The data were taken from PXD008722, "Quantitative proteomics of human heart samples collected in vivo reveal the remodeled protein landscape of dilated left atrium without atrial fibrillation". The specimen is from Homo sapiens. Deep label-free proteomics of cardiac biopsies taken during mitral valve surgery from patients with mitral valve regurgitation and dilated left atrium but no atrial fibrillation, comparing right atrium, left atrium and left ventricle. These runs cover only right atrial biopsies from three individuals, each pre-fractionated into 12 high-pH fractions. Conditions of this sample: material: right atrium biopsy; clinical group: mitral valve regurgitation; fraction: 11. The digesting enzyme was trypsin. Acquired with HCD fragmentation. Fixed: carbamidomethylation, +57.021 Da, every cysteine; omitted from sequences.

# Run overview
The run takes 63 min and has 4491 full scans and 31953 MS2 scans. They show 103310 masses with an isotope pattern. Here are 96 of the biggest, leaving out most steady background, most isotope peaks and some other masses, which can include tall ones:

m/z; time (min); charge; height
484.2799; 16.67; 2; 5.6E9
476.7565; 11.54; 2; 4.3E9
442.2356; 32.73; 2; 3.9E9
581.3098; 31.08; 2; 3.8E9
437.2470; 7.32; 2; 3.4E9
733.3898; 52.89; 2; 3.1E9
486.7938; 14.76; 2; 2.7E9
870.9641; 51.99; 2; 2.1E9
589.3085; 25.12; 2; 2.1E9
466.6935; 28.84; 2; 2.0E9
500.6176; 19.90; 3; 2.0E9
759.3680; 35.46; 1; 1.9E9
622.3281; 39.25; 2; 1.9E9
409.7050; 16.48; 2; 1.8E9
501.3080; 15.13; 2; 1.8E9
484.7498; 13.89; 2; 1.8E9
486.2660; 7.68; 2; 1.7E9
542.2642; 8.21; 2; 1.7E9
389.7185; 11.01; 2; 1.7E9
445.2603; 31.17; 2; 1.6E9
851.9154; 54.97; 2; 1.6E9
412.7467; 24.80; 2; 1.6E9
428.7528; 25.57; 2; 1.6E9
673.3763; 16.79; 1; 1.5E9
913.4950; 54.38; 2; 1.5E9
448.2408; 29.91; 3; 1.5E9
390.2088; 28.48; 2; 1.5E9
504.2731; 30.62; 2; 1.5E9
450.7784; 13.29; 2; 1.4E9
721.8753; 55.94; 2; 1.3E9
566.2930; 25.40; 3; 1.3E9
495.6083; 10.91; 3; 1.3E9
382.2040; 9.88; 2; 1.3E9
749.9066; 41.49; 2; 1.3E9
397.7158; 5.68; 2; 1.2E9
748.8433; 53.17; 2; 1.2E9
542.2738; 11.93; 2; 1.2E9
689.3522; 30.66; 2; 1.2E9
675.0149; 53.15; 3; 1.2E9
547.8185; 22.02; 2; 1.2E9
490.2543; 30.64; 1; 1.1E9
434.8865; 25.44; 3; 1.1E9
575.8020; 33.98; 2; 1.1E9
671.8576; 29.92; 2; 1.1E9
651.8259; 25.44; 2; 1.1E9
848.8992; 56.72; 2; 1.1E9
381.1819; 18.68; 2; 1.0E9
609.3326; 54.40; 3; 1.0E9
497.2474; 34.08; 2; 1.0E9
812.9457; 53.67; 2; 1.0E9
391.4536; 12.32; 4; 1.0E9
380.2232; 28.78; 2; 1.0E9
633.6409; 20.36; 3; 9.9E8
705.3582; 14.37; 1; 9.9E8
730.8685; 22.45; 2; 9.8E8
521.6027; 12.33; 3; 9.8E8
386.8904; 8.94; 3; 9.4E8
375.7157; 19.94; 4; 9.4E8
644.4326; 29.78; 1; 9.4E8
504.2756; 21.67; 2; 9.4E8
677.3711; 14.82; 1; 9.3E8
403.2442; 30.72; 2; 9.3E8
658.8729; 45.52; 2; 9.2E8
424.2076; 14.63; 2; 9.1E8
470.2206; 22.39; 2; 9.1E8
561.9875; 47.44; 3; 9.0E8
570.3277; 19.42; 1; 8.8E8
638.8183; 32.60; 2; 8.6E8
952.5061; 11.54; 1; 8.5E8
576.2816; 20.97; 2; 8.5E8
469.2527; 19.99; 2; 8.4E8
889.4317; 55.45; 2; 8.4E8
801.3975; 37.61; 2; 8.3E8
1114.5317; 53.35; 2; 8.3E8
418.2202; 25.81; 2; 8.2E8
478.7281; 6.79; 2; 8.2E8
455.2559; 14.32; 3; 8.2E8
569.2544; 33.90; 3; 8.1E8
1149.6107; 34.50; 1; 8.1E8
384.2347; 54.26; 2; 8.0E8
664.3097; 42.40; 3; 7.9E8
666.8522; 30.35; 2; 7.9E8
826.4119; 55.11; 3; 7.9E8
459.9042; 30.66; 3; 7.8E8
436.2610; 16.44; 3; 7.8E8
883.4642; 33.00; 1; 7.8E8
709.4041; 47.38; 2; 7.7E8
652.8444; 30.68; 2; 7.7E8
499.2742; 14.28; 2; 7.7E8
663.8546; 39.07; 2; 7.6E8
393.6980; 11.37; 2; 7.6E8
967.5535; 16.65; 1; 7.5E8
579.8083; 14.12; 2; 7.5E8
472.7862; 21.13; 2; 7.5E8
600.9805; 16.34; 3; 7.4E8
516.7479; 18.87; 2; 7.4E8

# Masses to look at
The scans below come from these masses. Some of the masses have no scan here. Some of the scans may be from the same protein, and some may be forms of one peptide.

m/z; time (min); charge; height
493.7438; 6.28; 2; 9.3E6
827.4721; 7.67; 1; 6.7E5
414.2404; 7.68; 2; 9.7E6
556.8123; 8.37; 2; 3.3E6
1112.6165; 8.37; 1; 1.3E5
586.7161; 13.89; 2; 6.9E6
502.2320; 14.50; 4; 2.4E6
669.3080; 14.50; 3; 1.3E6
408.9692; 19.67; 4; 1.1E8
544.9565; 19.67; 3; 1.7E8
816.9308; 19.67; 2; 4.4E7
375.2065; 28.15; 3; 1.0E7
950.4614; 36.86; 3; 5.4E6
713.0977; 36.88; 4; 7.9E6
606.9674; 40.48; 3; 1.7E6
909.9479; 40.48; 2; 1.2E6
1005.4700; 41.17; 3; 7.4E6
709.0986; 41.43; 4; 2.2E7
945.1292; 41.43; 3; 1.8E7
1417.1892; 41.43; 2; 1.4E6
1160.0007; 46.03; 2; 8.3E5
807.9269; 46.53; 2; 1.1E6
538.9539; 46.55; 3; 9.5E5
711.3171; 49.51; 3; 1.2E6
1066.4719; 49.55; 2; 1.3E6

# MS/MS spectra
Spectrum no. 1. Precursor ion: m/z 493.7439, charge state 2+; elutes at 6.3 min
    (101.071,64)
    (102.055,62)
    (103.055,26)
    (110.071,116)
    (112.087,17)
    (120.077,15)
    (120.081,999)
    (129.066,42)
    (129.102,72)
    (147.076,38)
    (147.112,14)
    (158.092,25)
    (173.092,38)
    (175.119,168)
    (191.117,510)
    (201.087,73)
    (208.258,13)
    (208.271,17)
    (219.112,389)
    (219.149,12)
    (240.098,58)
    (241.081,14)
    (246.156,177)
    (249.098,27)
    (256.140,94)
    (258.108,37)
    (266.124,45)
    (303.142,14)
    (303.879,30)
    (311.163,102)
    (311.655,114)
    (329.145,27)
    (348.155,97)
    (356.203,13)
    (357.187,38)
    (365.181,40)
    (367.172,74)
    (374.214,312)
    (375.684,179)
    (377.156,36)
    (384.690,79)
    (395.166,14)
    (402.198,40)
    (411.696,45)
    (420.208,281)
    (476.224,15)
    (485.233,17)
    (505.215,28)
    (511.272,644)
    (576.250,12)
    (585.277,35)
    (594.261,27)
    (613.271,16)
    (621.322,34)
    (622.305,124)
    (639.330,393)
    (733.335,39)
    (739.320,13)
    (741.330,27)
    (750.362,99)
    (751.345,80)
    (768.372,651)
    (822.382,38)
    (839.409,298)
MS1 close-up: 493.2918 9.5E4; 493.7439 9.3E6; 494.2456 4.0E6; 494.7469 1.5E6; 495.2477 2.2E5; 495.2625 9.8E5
Plausible peptides: {"FAQ(+0.98)QHQAR": "99%"}
Annotated peaks:
    (101.071,64) Q immonium
    (102.055,62) unknown
    (103.055,26) unknown
    (110.071,116) H immonium
    (112.087,17) R-NH3 immonium
    (120.077,15) unknown
    (120.081,999) F immonium
    (129.066,42) unknown
    (129.102,72) unknown
    (147.076,38) unknown
    (147.112,14) unknown
    (158.092,25) y(1)-NH3
    (173.092,38) AQ(+0.98)-CO internal
    (175.119,168) y(1)
    (191.117,510) a(2)
    (201.087,73) AQ(+0.98) internal
    (208.258,13) unknown
    (208.271,17) unknown
    (219.112,389) b(2)
    (219.149,12) unknown
    (240.098,58) unknown
    (241.081,14) unknown
    (246.156,177) y(2)
    (249.098,27) unknown
    (256.140,94) y(4)^2
    (258.108,37) Q(+0.98)Q internal
    (266.124,45) QH internal
    (303.142,14) unknown
    (303.879,30) unknown
    (311.163,102) unknown
    (311.655,114) y(5)-NH3^2
    (329.145,27) AQ(+0.98)Q internal
    (348.155,97) b(3)
    (356.203,13) y(3)-H2O
    (357.187,38) y(3)-NH3
    (365.181,40) unknown
    (367.172,74) unknown
    (374.214,312) y(3)
    (375.684,179) unknown
    (377.156,36) unknown
    (384.690,79) y(6)^2
    (395.166,14) Q(+0.98)QH internal
    (402.198,40) unknown
    (411.696,45) y(7)-NH3^2
    (420.208,281) y(7)^2
    (476.224,15) unknown
    (485.233,17) precursor-NH3^2
    (505.215,28) unknown
    (511.272,644) y(4)
    (576.250,12) unknown
    (585.277,35) a(5)
    (594.261,27) unknown
    (613.271,16) b(5)
    (621.322,34) unknown
    (622.305,124) y(5)-NH3
    (639.330,393) y(5)
    (733.335,39) unknown
    (739.320,13) unknown
    (741.330,27) b(6)
    (750.362,99) unknown
    (751.345,80) y(6)-NH3
    (768.372,651) y(6)
    (822.382,38) y(7)-NH3
    (839.409,298) y(7)

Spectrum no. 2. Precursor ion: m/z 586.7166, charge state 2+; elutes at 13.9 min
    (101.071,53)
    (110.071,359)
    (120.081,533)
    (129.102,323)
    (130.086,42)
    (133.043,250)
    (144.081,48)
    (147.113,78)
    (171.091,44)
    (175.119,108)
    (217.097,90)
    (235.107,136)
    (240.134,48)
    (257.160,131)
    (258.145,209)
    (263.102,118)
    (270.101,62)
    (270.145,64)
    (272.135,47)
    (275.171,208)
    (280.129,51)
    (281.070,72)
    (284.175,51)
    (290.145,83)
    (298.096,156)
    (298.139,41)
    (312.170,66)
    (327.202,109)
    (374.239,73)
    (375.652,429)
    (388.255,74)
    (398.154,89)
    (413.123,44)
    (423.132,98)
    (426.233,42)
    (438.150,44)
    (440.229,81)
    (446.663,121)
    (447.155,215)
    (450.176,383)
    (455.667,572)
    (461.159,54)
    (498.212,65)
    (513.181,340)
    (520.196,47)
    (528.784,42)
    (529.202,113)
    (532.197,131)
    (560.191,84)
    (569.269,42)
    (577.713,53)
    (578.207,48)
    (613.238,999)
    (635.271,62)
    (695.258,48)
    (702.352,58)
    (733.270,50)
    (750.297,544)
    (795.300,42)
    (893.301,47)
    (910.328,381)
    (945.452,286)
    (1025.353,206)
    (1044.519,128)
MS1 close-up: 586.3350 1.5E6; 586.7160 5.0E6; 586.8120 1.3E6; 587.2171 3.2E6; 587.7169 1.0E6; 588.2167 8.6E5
Plausible peptides: no confident match

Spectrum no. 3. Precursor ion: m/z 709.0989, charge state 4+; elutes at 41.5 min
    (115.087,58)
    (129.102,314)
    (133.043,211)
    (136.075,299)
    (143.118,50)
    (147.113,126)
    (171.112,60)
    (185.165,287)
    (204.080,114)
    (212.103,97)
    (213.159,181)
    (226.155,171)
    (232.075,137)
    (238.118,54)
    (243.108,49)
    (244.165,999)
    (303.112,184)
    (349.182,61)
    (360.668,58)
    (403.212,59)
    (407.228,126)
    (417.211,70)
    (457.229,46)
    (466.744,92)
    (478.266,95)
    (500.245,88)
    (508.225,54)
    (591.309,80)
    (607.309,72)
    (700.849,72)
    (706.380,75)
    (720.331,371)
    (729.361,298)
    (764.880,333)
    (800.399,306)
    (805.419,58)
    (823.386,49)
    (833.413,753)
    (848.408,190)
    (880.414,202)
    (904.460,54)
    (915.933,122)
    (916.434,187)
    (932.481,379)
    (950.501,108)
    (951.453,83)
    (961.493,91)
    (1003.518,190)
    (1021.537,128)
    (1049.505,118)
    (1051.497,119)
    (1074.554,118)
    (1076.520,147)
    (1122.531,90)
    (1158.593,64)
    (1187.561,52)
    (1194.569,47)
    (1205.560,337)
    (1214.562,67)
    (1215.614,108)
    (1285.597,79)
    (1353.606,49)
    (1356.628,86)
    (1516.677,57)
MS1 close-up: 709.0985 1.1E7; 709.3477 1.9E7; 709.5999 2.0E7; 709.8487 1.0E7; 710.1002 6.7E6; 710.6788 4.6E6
Plausible peptides: {"KEGGQYGLVAACAAGGQGHAMIVEAYPK": "99%"}
Annotated peaks:
    (115.087,58) unknown
    (129.102,314) y(1)-H2O
    (133.043,211) C(cam) immonium
    (136.075,299) Y immonium
    (143.118,50) GL-CO internal
    (147.113,126) y(1)
    (171.112,60) GL internal
    (185.165,287) LV-CO internal
    (204.080,114) AC-CO internal
    (212.103,97) unknown
    (213.159,181) LV internal
    (226.155,171) y(2)-H2O
    (232.075,137) AC internal
    (238.118,54) unknown
    (243.108,49) GGQ internal
    (244.165,999) y(2)
    (303.112,184) AAC internal
    (349.182,61) unknown
    (360.668,58) b(7)^2
    (403.212,59) unknown
    (407.228,126) y(3)
    (417.211,70) b(8)^2
    (457.229,46) unknown
    (466.744,92) b(9)^2
    (478.266,95) y(4)
    (500.245,88) b(5)
    (508.225,54) unknown
    (591.309,80) unknown
    (607.309,72) y(5)
    (700.849,72) y(13)^2
    (706.380,75) y(6)
    (720.331,371) b(7)
    (729.361,298) y(14)^2
    (764.880,333) y(15)^2
    (800.399,306) y(16)^2
    (805.419,58) a(8)
    (823.386,49) unknown
    (833.413,753) b(8)
    (848.408,190) unknown
    (880.414,202) y(17)^2
    (904.460,54) unknown
    (915.933,122) y(18)^2
    (916.434,187) y(18)^2 13C
    (932.481,379) b(9)
    (950.501,108) y(8)
    (951.453,83) y(19)^2
    (961.493,91) unknown
    (1003.518,190) b(10)
    (1021.537,128) y(9)
    (1049.505,118) unknown
    (1051.497,119) unknown
    (1074.554,118) b(11)
    (1076.520,147) unknown
    (1122.531,90) unknown
    (1158.593,64) y(10)
    (1187.561,52) unknown
    (1194.569,47) unknown
    (1205.560,337) b(25)-NH3^2
    (1214.562,67) unknown
    (1215.614,108) y(11)
    (1285.597,79) unknown
    (1353.606,49) unknown
    (1356.628,86) unknown
    (1516.677,57) unknown

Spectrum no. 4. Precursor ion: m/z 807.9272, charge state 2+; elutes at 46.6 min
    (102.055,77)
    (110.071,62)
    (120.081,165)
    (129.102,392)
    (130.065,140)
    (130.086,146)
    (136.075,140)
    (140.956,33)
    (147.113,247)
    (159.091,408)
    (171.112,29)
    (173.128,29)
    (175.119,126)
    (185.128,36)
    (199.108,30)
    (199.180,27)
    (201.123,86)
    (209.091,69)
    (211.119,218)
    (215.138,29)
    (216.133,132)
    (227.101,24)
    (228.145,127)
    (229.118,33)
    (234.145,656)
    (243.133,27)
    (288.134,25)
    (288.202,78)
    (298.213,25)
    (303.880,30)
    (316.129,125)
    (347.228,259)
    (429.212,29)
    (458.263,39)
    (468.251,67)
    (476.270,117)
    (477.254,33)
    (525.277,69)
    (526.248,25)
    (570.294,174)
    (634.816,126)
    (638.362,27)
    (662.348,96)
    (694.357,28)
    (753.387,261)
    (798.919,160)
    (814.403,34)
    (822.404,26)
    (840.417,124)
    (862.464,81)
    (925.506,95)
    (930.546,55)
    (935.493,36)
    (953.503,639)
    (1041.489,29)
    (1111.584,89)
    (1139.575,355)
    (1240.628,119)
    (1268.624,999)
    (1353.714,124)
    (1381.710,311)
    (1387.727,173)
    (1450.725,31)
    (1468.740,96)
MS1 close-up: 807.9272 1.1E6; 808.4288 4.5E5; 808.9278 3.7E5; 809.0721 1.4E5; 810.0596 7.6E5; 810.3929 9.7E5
Plausible peptides: {"ARPAEIDSLWEISK": "99%"}
Annotated peaks:
    (102.055,77) E immonium
    (110.071,62) unknown
    (120.081,165) unknown
    (129.102,392) y(1)-H2O
    (130.065,140) unknown
    (130.086,146) y(1)-NH3
    (136.075,140) unknown
    (140.956,33) unknown
    (147.113,247) y(1)
    (159.091,408) W immonium
    (171.112,29) unknown
    (173.128,29) SL-CO internal
    (175.119,126) unknown
    (185.128,36) unknown
    (199.108,30) unknown
    (199.180,27) unknown
    (201.123,86) SL internal
    (209.091,69) unknown
    (211.119,218) b(2)-NH3
    (215.138,29) EI-CO internal
    (216.133,132) y(2)-H2O
    (227.101,24) unknown
    (228.145,127) b(2)
    (229.118,33) ID internal
    (234.145,656) y(2)
    (243.133,27) EI internal
    (288.134,25) WE-CO internal
    (288.202,78) unknown
    (298.213,25) unknown
    (303.880,30) unknown
    (316.129,125) WE internal
    (347.228,259) y(3)
    (429.212,29) LWE internal
    (458.263,39) y(4)-H2O
    (468.251,67) b(9)-H2O^2
    (476.270,117) y(4)
    (477.254,33) b(9)^2
    (525.277,69) b(5)
    (526.248,25) PAEID internal
    (570.294,174) b(10)^2
    (634.816,126) b(11)^2
    (638.362,27) b(6)
    (662.348,96) y(5)
    (694.357,28) y(12)^2
    (753.387,261) b(7)
    (798.919,160) precursor-H2O^2
    (814.403,34) unknown
    (822.404,26) b(8)-H2O
    (840.417,124) b(8)
    (862.464,81) y(7)
    (925.506,95) a(9)
    (930.546,55) unknown
    (935.493,36) b(9)-H2O
    (953.503,639) b(9)
    (1041.489,29) unknown
    (1111.584,89) a(10)
    (1139.575,355) b(10)
    (1240.628,119) a(11)
    (1268.624,999) b(11)
    (1353.714,124) a(12)
    (1381.710,311) b(12)
    (1387.727,173) unknown
    (1450.725,31) b(13)-H2O
    (1468.740,96) b(13)

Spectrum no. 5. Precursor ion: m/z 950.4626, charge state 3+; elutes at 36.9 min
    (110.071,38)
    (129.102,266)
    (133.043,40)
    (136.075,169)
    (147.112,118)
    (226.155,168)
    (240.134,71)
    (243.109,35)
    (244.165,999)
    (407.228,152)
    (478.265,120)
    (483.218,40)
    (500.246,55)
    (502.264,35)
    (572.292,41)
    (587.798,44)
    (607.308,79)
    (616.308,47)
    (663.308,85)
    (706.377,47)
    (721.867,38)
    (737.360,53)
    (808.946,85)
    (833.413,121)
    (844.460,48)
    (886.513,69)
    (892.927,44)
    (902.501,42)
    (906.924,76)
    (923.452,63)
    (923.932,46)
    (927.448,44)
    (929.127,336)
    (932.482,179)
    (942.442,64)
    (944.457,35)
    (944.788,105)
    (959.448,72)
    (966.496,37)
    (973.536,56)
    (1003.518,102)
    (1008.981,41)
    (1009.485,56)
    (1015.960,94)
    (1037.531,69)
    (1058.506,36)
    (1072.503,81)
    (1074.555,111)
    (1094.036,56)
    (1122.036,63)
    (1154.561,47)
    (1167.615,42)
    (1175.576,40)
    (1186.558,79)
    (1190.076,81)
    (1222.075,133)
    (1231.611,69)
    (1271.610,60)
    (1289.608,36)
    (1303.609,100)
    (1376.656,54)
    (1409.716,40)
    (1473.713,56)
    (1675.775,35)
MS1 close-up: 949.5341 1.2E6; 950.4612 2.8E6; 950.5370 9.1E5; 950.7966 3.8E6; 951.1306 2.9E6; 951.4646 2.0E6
Relative to scan 3, the neutral mass is about 16.00 Da heavier. Shared peaks include that scan's b(10), b(11), y(1), y(2), y(3), y(4), y(5) and y(6). Moved by the same mass, divided by the ion's charge: scan 3's y(8) to 966.496, y(9) to 1037.531, y(11) to 1231.611, y(14)^2 to 737.360, y(18)^2 to 923.932.
Plausible peptides: {"KEGGQYGLVAACAAGGQGHAM(+15.99)IVEAYPK": "99%"}
Annotated peaks:
    (110.071,38) H immonium
    (129.102,266) y(1)-H2O
    (133.043,40) C(cam) immonium
    (136.075,169) Y immonium
    (147.112,118) y(1)
    (226.155,168) y(2)-H2O
    (240.134,71) b(2)-H2O
    (243.109,35) GGQ internal
    (244.165,999) y(2)
    (407.228,152) y(3)
    (478.265,120) y(4)
    (483.218,40) b(5)-NH3
    (500.246,55) b(5)
    (502.264,35) b(10)^2
    (572.292,41) unknown
    (587.798,44) y(10)^2
    (607.308,79) y(5)
    (616.308,47) y(11)^2
    (663.308,85) b(6)
    (706.377,47) y(6)
    (721.867,38) unknown
    (737.360,53) y(14)^2
    (808.946,85) unknown
    (833.413,121) b(8)
    (844.460,48) unknown
    (886.513,69) unknown
    (892.927,44) unknown
    (902.501,42) y(8)-CH4SO
    (906.924,76) b(19)^2
    (923.452,63) unknown
    (923.932,46) y(18)^2
    (927.448,44) y(19)-CH4SO^2
    (929.127,336) precursor-CH4SO^3
    (932.482,179) b(9)
    (942.442,64) b(20)^2
    (944.457,35) precursor-H2O^3
    (944.788,105) precursor-NH3^3
    (959.448,72) y(19)^2
    (966.496,37) y(8)
    (973.536,56) y(9)-CH4SO
    (1003.518,102) b(10)
    (1008.981,41) y(20)^2
    (1009.485,56) y(20)^2 13C
    (1015.960,94) b(21)^2
    (1037.531,69) y(9)
    (1058.506,36) unknown
    (1072.503,81) b(22)^2
    (1074.555,111) b(11)
    (1094.036,56) y(22)^2
    (1122.036,63) b(23)^2
    (1154.561,47) unknown
    (1167.615,42) y(11)-CH4SO
    (1175.576,40) y(23)^2
    (1186.558,79) b(24)^2
    (1190.076,81) unknown
    (1222.075,133) b(25)^2
    (1231.611,69) y(11)
    (1271.610,60) unknown
    (1289.608,36) unknown
    (1303.609,100) b(26)^2
    (1376.656,54) b(14)
    (1409.716,40) y(14)-CH4SO
    (1473.713,56) y(14)
    (1675.775,35) b(18)

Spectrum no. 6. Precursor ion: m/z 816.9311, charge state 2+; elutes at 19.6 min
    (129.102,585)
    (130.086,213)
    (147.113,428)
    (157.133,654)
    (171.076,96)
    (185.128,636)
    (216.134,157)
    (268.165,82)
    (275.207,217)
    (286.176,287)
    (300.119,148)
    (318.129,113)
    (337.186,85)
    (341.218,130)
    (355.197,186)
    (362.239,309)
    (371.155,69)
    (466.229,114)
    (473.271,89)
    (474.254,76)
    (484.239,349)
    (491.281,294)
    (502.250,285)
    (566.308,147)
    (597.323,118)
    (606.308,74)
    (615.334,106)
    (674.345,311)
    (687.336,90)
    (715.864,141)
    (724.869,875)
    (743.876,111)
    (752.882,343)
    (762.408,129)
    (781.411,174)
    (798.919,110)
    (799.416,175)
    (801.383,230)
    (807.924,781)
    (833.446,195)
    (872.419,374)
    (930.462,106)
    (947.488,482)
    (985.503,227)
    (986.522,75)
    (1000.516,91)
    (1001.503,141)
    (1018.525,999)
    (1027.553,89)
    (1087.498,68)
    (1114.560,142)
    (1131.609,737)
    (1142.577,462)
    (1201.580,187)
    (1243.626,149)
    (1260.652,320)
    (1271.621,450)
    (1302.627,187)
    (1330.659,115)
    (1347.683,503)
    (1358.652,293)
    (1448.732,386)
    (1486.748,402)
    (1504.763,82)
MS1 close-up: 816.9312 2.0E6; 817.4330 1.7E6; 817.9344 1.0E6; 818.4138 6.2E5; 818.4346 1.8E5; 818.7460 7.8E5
Plausible peptides: {"ALTSELANARDESKK": "99%"}
Annotated peaks:
    (129.102,585) y(1)-H2O
    (130.086,213) y(1)-NH3
    (147.113,428) y(1)
    (157.133,654) a(2)
    (171.076,96) unknown
    (185.128,636) b(2)
    (216.134,157) SK internal
    (268.165,82) b(3)-H2O
    (275.207,217) y(2)
    (286.176,287) b(3)
    (300.119,148) TSE-H2O internal
    (318.129,113) TSE internal
    (337.186,85) unknown
    (341.218,130) unknown
    (355.197,186) b(4)-H2O
    (362.239,309) y(3)
    (371.155,69) unknown
    (466.229,114) unknown
    (473.271,89) y(4)-H2O
    (474.254,76) a(5)
    (484.239,349) b(5)-H2O
    (491.281,294) y(4)
    (502.250,285) b(5)
    (566.308,147) y(10)^2
    (597.323,118) b(6)-H2O
    (606.308,74) y(5)
    (615.334,106) b(6)
    (674.345,311) y(12)^2
    (687.336,90) unknown
    (715.864,141) y(13)-H2O^2
    (724.869,875) y(13)^2
    (743.876,111) b(14)^2
    (752.882,343) unknown
    (762.408,129) y(6)
    (781.411,174) y(14)^2
    (798.919,110) unknown
    (799.416,175) unknown
    (801.383,230) unknown
    (807.924,781) precursor-H2O^2
    (833.446,195) y(7)
    (872.419,374) unknown
    (930.462,106) y(8)-NH3
    (947.488,482) y(8)
    (985.503,227) unknown
    (986.522,75) unknown
    (1000.516,91) y(9)-H2O
    (1001.503,141) y(9)-NH3
    (1018.525,999) y(9)
    (1027.553,89) b(10)
    (1087.498,68) unknown
    (1114.560,142) unknown
    (1131.609,737) y(10)
    (1142.577,462) b(11)
    (1201.580,187) unknown
    (1243.626,149) y(11)-NH3
    (1260.652,320) y(11)
    (1271.621,450) b(12)
    (1302.627,187) unknown
    (1330.659,115) y(12)-NH3
    (1347.683,503) y(12)
    (1358.652,293) b(13)
    (1448.732,386) y(13)
    (1486.748,402) b(14)
    (1504.763,82) unknown

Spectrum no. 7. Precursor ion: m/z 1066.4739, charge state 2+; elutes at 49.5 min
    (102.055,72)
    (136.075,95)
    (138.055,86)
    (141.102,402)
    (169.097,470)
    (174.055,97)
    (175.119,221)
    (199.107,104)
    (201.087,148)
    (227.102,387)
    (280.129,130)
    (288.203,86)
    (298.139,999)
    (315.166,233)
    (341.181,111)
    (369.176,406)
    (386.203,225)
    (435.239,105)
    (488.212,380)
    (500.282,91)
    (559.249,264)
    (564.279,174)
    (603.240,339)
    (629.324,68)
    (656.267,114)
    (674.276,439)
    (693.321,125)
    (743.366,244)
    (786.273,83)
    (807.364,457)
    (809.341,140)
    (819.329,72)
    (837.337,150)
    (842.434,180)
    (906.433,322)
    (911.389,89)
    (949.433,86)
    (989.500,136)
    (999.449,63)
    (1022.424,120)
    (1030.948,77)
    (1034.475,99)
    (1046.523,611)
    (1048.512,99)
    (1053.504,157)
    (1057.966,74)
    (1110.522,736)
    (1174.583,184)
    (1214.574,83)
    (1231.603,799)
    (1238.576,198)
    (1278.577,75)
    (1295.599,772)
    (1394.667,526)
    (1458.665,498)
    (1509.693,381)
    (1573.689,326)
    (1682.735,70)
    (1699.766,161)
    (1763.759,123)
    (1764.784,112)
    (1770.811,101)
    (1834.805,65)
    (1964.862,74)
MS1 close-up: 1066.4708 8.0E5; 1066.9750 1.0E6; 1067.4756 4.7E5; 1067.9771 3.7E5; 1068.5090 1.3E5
Plausible peptides: {"APEAW(+3.99)DYGQGFVNEEM(+15.99)IR": "90%"}
Annotated peaks:
    (102.055,72) E immonium
    (136.075,95) Y immonium
    (138.055,86) unknown
    (141.102,402) a(2)
    (169.097,470) b(2)
    (174.055,97) unknown
    (175.119,221) y(1)
    (199.107,104) PE-CO internal
    (201.087,148) EA internal
    (227.102,387) PE internal
    (280.129,130) b(3)-H2O
    (288.203,86) y(2)
    (298.139,999) b(3)
    (315.166,233) unknown
    (341.181,111) a(4)
    (369.176,406) b(4)
    (386.203,225) unknown
    (435.239,105) y(3)
    (488.212,380) PEAW(+3.99) internal
    (500.282,91) y(4)-CH4SO
    (559.249,264) b(5)
    (564.279,174) y(4)
    (603.240,339) PEAW(+3.99)D internal
    (629.324,68) y(5)-CH4SO
    (656.267,114) b(6)-H2O
    (674.276,439) b(6)
    (693.321,125) y(5)
    (743.366,244) y(6)-CH4SO
    (786.273,83) unknown
    (807.364,457) y(6)
    (809.341,140) a(7)
    (819.329,72) b(7)-H2O
    (837.337,150) b(7)
    (842.434,180) y(7)-CH4SO
    (906.433,322) y(7)
    (911.389,89) unknown
    (949.433,86) unknown
    (989.500,136) y(8)-CH4SO
    (999.449,63) unknown
    (1022.424,120) b(9)
    (1030.948,77) y(17)^2
    (1034.475,99) precursor-CH4SO^2
    (1046.523,611) y(9)-CH4SO
    (1048.512,99) unknown
    (1053.504,157) y(8)
    (1057.966,74) precursor-NH3^2
    (1110.522,736) y(9)
    (1174.583,184) y(10)-CH4SO
    (1214.574,83) unknown
    (1231.603,799) y(11)-CH4SO
    (1238.576,198) y(10)
    (1278.577,75) y(11)-NH3
    (1295.599,772) y(11)
    (1394.667,526) y(12)-CH4SO
    (1458.665,498) y(12)
    (1509.693,381) y(13)-CH4SO
    (1573.689,326) y(13)
    (1682.735,70) unknown
    (1699.766,161) y(14)-CH4SO
    (1763.759,123) y(14)
    (1764.784,112) unknown
    (1770.811,101) y(15)-CH4SO
    (1834.805,65) y(15)
    (1964.862,74) unknown

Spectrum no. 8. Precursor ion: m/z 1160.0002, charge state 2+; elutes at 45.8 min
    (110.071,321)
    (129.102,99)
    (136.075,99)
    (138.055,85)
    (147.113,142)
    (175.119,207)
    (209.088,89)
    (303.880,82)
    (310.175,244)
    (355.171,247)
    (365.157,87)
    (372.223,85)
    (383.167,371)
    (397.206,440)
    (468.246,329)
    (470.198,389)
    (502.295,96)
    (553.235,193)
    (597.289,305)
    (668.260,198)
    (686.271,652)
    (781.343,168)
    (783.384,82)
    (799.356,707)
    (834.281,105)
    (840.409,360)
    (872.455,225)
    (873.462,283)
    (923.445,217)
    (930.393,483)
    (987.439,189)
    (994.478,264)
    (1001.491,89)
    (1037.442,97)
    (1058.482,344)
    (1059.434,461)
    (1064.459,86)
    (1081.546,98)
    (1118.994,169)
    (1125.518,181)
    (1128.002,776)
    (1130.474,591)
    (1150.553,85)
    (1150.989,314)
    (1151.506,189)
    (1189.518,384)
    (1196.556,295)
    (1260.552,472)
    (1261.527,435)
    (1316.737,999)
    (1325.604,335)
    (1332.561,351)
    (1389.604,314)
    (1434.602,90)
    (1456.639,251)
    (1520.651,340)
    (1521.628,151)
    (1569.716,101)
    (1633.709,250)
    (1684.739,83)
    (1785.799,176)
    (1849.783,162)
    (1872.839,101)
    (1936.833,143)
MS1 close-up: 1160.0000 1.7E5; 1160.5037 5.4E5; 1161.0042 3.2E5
Plausible peptides: {"ASSHSTDLMEAMAM(+15.99)GSVEASYK": "99%"}
Annotated peaks:
    (110.071,321) H immonium
    (129.102,99) y(1)-H2O
    (136.075,99) Y immonium
    (138.055,85) unknown
    (147.113,142) y(1)
    (175.119,207) unknown
    (209.088,89) unknown
    (303.880,82) unknown
    (310.175,244) y(2)
    (355.171,247) a(4)
    (365.157,87) b(4)-H2O
    (372.223,85) unknown
    (383.167,371) b(4)
    (397.206,440) y(3)
    (468.246,329) y(4)
    (470.198,389) b(5)
    (502.295,96) unknown
    (553.235,193) b(6)-H2O
    (597.289,305) y(5)
    (668.260,198) b(7)-H2O
    (686.271,652) b(7)
    (781.343,168) b(8)-H2O
    (783.384,82) y(7)
    (799.356,707) b(8)
    (834.281,105) unknown
    (840.409,360) y(8)
    (872.455,225) unknown
    (873.462,283) unknown
    (923.445,217) y(9)-CH4SO
    (930.393,483) b(9)
    (987.439,189) y(9)
    (994.478,264) y(10)-CH4SO
    (1001.491,89) unknown
    (1037.442,97) y(19)^2
    (1058.482,344) y(10)
    (1059.434,461) b(10)
    (1064.459,86) unknown
    (1081.546,98) unknown
    (1118.994,169) unknown
    (1125.518,181) y(11)-CH4SO
    (1128.002,776) precursor-CH4SO^2
    (1130.474,591) b(11)
    (1150.553,85) unknown
    (1150.989,314) precursor-H2O^2
    (1151.506,189) precursor-NH3^2
    (1189.518,384) y(11)
    (1196.556,295) y(12)-CH4SO
    (1260.552,472) y(12)
    (1261.527,435) b(12)
    (1316.737,999) unknown
    (1325.604,335) y(13)-CH4SO
    (1332.561,351) b(13)
    (1389.604,314) y(13)
    (1434.602,90) unknown
    (1456.639,251) y(14)-CH4SO
    (1520.651,340) y(14)
    (1521.628,151) unknown
    (1569.716,101) y(15)-CH4SO
    (1633.709,250) y(15)
    (1684.739,83) unknown
    (1785.799,176) y(17)-CH4SO
    (1849.783,162) y(17)
    (1872.839,101) y(18)-CH4SO
    (1936.833,143) y(18)

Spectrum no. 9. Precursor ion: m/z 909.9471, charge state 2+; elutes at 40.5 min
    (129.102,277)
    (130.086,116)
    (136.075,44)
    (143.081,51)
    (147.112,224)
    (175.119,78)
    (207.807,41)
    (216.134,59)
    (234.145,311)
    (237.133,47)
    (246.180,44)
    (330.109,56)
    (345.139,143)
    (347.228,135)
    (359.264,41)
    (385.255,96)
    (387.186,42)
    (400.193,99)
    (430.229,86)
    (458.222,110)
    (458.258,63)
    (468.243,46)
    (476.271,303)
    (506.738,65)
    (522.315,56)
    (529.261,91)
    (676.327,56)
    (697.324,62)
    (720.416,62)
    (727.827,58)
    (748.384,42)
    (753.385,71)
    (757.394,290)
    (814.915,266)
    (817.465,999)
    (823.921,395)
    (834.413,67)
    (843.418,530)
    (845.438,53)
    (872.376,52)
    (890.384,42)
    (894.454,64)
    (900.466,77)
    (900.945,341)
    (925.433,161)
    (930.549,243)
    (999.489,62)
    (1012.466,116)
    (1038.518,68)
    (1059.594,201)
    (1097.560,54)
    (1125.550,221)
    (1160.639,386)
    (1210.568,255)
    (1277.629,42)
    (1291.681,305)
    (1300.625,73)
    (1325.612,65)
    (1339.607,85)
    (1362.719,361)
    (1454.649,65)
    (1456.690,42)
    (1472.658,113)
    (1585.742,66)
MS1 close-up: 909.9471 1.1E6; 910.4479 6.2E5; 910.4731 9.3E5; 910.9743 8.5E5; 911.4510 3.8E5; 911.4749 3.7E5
Compared with scan 4, the neutral mass is about 204.04 Da heavier. The peaks in common include scan 4's y(1), y(2), y(3) and y(4). Shifted by that mass: scan 4's b(11) to 1472.658 (b(13) here), b(12) to 1585.742 (b(14) here).
Plausible peptides: {"GDARPAEIDSLW(+31.99)EISK": "90%"}
Annotated peaks:
    (129.102,277) y(1)-H2O
    (130.086,116) y(1)-NH3
    (136.075,44) unknown
    (143.081,51) unknown
    (147.112,224) y(1)
    (175.119,78) unknown
    (207.807,41) unknown
    (216.134,59) y(2)-H2O
    (234.145,311) y(2)
    (237.133,47) unknown
    (246.180,44) unknown
    (330.109,56) unknown
    (345.139,143) unknown
    (347.228,135) y(3)
    (359.264,41) unknown
    (385.255,96) unknown
    (387.186,42) unknown
    (400.193,99) b(4)
    (430.229,86) unknown
    (458.222,110) unknown
    (458.258,63) y(4)-H2O
    (468.243,46) unknown
    (476.271,303) y(4)
    (506.738,65) b(10)^2
    (522.315,56) unknown
    (529.261,91) unknown
    (676.327,56) y(5)-H2O
    (697.324,62) b(7)
    (720.416,62) unknown
    (727.827,58) b(13)-H2O^2
    (748.384,42) unknown
    (753.385,71) unknown
    (757.394,290) unknown
    (814.915,266) y(14)-H2O^2
    (817.465,999) unknown
    (823.921,395) y(14)^2
    (834.413,67) unknown
    (843.418,530) unknown
    (845.438,53) unknown
    (872.376,52) unknown
    (890.384,42) unknown
    (894.454,64) y(7)
    (900.466,77) unknown
    (900.945,341) precursor-H2O^2
    (925.433,161) b(9)
    (930.549,243) unknown
    (999.489,62) unknown
    (1012.466,116) b(10)
    (1038.518,68) unknown
    (1059.594,201) unknown
    (1097.560,54) a(11)
    (1125.550,221) b(11)
    (1160.639,386) unknown
    (1210.568,255) unknown
    (1277.629,42) unknown
    (1291.681,305) unknown
    (1300.625,73) unknown
    (1325.612,65) b(12)-H2O
    (1339.607,85) unknown
    (1362.719,361) unknown
    (1454.649,65) b(13)-H2O
    (1456.690,42) unknown
    (1472.658,113) b(13)
    (1585.742,66) b(14)

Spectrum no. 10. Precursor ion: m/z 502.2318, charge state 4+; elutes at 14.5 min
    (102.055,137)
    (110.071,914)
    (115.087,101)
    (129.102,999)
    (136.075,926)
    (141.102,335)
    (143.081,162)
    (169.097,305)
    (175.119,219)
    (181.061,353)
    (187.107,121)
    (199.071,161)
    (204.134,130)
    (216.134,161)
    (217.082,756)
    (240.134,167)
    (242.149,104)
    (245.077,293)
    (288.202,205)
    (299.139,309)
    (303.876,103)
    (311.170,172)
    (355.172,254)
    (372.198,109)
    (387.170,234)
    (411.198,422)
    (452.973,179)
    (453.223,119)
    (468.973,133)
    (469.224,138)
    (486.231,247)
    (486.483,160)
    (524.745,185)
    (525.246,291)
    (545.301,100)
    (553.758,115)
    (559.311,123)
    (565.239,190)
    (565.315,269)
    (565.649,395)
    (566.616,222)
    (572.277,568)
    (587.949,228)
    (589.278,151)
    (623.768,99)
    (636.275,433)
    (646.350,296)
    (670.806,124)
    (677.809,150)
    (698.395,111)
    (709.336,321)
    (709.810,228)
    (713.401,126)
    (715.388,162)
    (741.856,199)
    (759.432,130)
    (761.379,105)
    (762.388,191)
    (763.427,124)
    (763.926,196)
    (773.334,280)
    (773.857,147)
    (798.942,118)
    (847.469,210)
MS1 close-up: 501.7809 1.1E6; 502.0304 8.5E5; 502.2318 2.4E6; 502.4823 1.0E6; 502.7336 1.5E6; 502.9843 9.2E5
Plausible peptides: {"DESKKTANDMIHAENM(+15.99)R": "99%"}
Annotated peaks:
    (102.055,137) E immonium
    (110.071,914) H immonium
    (115.087,101) unknown
    (129.102,999) unknown
    (136.075,926) unknown
    (141.102,335) unknown
    (143.081,162) unknown
    (169.097,305) unknown
    (175.119,219) y(1)
    (181.061,353) unknown
    (187.107,121) unknown
    (199.071,161) unknown
    (204.134,130) unknown
    (216.134,161) unknown
    (217.082,756) a(2)
    (240.134,167) unknown
    (242.149,104) unknown
    (245.077,293) b(2)
    (288.202,205) unknown
    (299.139,309) unknown
    (303.876,103) unknown
    (311.170,172) unknown
    (355.172,254) y(6)-CH4SO^2
    (372.198,109) y(3)-CH4SO
    (387.170,234) y(6)^2
    (411.198,422) unknown
    (452.973,179) unknown
    (453.223,119) unknown
    (468.973,133) unknown
    (469.224,138) unknown
    (486.231,247) precursor-CH4SO^4
    (486.483,160) precursor-CH4SO^4 13C
    (524.745,185) unknown
    (525.246,291) unknown
    (545.301,100) unknown
    (553.758,115) unknown
    (559.311,123) unknown
    (565.239,190) y(4)
    (565.315,269) unknown
    (565.649,395) unknown
    (566.616,222) unknown
    (572.277,568) y(5)-CH4SO
    (587.949,228) y(15)^3
    (589.278,151) unknown
    (623.768,99) y(10)^2
    (636.275,433) y(5)
    (646.350,296) unknown
    (670.806,124) unknown
    (677.809,150) y(12)-CH4SO^2
    (698.395,111) unknown
    (709.336,321) y(6)-CH4SO
    (709.810,228) y(12)^2
    (713.401,126) unknown
    (715.388,162) unknown
    (741.856,199) y(13)-CH4SO^2
    (759.432,130) unknown
    (761.379,105) unknown
    (762.388,191) unknown
    (763.427,124) unknown
    (763.926,196) unknown
    (773.334,280) y(6)
    (773.857,147) y(13)^2
    (798.942,118) unknown
    (847.469,210) unknown

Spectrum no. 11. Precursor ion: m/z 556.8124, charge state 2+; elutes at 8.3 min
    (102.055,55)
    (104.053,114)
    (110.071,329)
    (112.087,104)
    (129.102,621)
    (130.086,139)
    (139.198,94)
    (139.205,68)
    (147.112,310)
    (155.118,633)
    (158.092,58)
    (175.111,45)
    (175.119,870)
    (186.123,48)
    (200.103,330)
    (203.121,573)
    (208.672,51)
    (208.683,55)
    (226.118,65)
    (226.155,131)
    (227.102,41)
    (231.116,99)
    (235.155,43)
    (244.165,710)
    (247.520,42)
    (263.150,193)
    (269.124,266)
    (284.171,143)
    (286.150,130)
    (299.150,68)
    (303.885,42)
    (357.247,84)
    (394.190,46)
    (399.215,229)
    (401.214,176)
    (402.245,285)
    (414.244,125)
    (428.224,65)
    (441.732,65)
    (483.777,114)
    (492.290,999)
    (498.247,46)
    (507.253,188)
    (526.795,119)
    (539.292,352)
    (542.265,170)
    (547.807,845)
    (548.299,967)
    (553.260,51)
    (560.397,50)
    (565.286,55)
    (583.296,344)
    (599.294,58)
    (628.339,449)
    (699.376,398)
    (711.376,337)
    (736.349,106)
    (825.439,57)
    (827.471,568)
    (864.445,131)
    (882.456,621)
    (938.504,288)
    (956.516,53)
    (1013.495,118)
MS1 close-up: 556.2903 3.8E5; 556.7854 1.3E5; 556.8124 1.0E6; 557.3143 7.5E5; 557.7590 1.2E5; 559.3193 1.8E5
Plausible peptides: {"ERKAPEINR": "99%"}
Annotated peaks:
    (102.055,55) a(1)
    (104.053,114) unknown
    (110.071,329) unknown
    (112.087,104) R-NH3 immonium
    (129.102,621) unknown
    (130.086,139) unknown
    (139.198,94) unknown
    (139.205,68) unknown
    (147.112,310) unknown
    (155.118,633) unknown
    (158.092,58) y(1)-NH3
    (175.111,45) unknown
    (175.119,870) y(1)
    (186.123,48) unknown
    (200.103,330) unknown
    (203.121,573) unknown
    (208.672,51) unknown
    (208.683,55) unknown
    (226.118,65) unknown
    (226.155,131) unknown
    (227.102,41) PE internal
    (231.116,99) unknown
    (235.155,43) unknown
    (244.165,710) unknown
    (247.520,42) unknown
    (263.150,193) unknown
    (269.124,266) b(2)-NH3
    (284.171,143) unknown
    (286.150,130) b(2)
    (299.150,68) unknown
    (303.885,42) unknown
    (357.247,84) unknown
    (394.190,46) unknown
    (399.215,229) unknown
    (401.214,176) unknown
    (402.245,285) y(3)
    (414.244,125) b(3)
    (428.224,65) unknown
    (441.732,65) unknown
    (483.777,114) y(8)-NH3^2
    (492.290,999) y(8)^2
    (498.247,46) unknown
    (507.253,188) unknown
    (526.795,119) unknown
    (539.292,352) unknown
    (542.265,170) unknown
    (547.807,845) precursor-H2O^2
    (548.299,967) precursor-NH3^2
    (553.260,51) unknown
    (560.397,50) unknown
    (565.286,55) unknown
    (583.296,344) unknown
    (599.294,58) unknown
    (628.339,449) y(5)
    (699.376,398) y(6)
    (711.376,337) b(6)
    (736.349,106) unknown
    (825.439,57) unknown
    (827.471,568) y(7)
    (864.445,131) unknown
    (882.456,621) unknown
    (938.504,288) b(8)
    (956.516,53) unknown
    (1013.495,118) unknown

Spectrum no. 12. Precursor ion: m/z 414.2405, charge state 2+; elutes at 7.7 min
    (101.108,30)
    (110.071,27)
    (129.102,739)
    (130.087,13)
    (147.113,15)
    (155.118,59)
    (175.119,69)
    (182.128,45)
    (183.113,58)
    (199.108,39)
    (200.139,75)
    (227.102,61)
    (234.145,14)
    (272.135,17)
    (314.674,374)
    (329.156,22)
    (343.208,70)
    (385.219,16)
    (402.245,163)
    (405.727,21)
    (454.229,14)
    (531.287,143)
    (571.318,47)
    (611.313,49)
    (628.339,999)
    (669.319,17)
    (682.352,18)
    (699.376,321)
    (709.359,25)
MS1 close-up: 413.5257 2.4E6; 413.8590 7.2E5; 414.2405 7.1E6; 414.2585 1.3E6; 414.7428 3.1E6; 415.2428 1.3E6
Against scan 11, this peptide measures about 285.14 Da lighter. Recurring here: scan 11's y(1), y(3), y(5) and y(6).
Plausible peptides: {"KAPEINR": "99%"}
Annotated peaks:
    (101.108,30) a(1)
    (110.071,27) unknown
    (129.102,739) unknown
    (130.087,13) unknown
    (147.113,15) unknown
    (155.118,59) unknown
    (175.119,69) y(1)
    (182.128,45) b(2)-H2O
    (183.113,58) b(2)-NH3
    (199.108,39) PE-CO internal
    (200.139,75) b(2)
    (227.102,61) PE internal
    (234.145,14) unknown
    (272.135,17) y(2)-NH3
    (314.674,374) y(5)^2
    (329.156,22) unknown
    (343.208,70) unknown
    (385.219,16) y(3)-NH3
    (402.245,163) y(3)
    (405.727,21) precursor-NH3^2
    (454.229,14) PEIN internal
    (531.287,143) y(4)
    (571.318,47) unknown
    (611.313,49) y(5)-NH3
    (628.339,999) y(5)
    (669.319,17) unknown
    (682.352,18) y(6)-NH3
    (699.376,321) y(6)
    (709.359,25) unknown

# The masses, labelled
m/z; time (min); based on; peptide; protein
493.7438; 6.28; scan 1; FAQ(+0.98)QHQAR; NDUFV1
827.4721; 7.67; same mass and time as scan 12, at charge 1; KAPEINR; LCMT1
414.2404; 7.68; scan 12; KAPEINR; LCMT1
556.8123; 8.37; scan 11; ERKAPEINR; LCMT1
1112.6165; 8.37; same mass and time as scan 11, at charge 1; ERKAPEINR; LCMT1
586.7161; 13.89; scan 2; not assigned; -
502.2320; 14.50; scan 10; DESKKTANDMIHAENM(+15.99)R; MSN
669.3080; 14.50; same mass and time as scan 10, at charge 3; DESKKTANDMIHAENM(+15.99)R; MSN
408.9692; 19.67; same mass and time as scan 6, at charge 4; ALTSELANARDESKK; MSN
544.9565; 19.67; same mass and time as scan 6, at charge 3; ALTSELANARDESKK; MSN
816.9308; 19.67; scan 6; ALTSELANARDESKK; MSN
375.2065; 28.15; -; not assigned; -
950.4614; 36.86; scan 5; KEGGQYGLVAACAAGGQGHAM(+15.99)IVEAYPK; HADHB
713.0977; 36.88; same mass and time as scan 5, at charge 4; KEGGQYGLVAACAAGGQGHAM(+15.99)IVEAYPK; HADHB
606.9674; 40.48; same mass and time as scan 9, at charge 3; GDARPAEIDSLW(+31.99)EISK; NDUFV1
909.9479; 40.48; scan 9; GDARPAEIDSLW(+31.99)EISK; NDUFV1
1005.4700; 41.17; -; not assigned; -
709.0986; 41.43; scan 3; KEGGQYGLVAACAAGGQGHAMIVEAYPK; HADHB
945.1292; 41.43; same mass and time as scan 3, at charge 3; KEGGQYGLVAACAAGGQGHAMIVEAYPK; HADHB
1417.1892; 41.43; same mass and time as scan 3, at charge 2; KEGGQYGLVAACAAGGQGHAMIVEAYPK; HADHB
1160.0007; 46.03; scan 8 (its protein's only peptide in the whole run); ASSHSTDLMEAMAM(+15.99)GSVEASYK; PKM (rests on one peptide)
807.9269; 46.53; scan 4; ARPAEIDSLWEISK; NDUFV1
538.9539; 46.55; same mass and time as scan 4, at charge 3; ARPAEIDSLWEISK; NDUFV1
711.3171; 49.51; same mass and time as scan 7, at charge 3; APEAW(+3.99)DYGQGFVNEEM(+15.99)IR; CYB5R3
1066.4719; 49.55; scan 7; APEAW(+3.99)DYGQGFVNEEM(+15.99)IR; CYB5R3

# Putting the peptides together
- Scans 1, 4 and 9: 3 peptides of NADH dehydrogenase [ubiquinone] flavoprotein 1, mitochondrial (NDUFV1, P49821). These scans cover residues 402-417 and 453-460 of its 464 residues.
- Scans 6 and 10: 2 peptides of Moesin (MSN, P26038). These scans cover residues 524-550 of its 577 residues.
- Scans 11 and 12: 2 peptides of Leucine carboxyl methyltransferase 1 (LCMT1, Q9UIC8). These scans cover residues 60-68 of its 334 residues.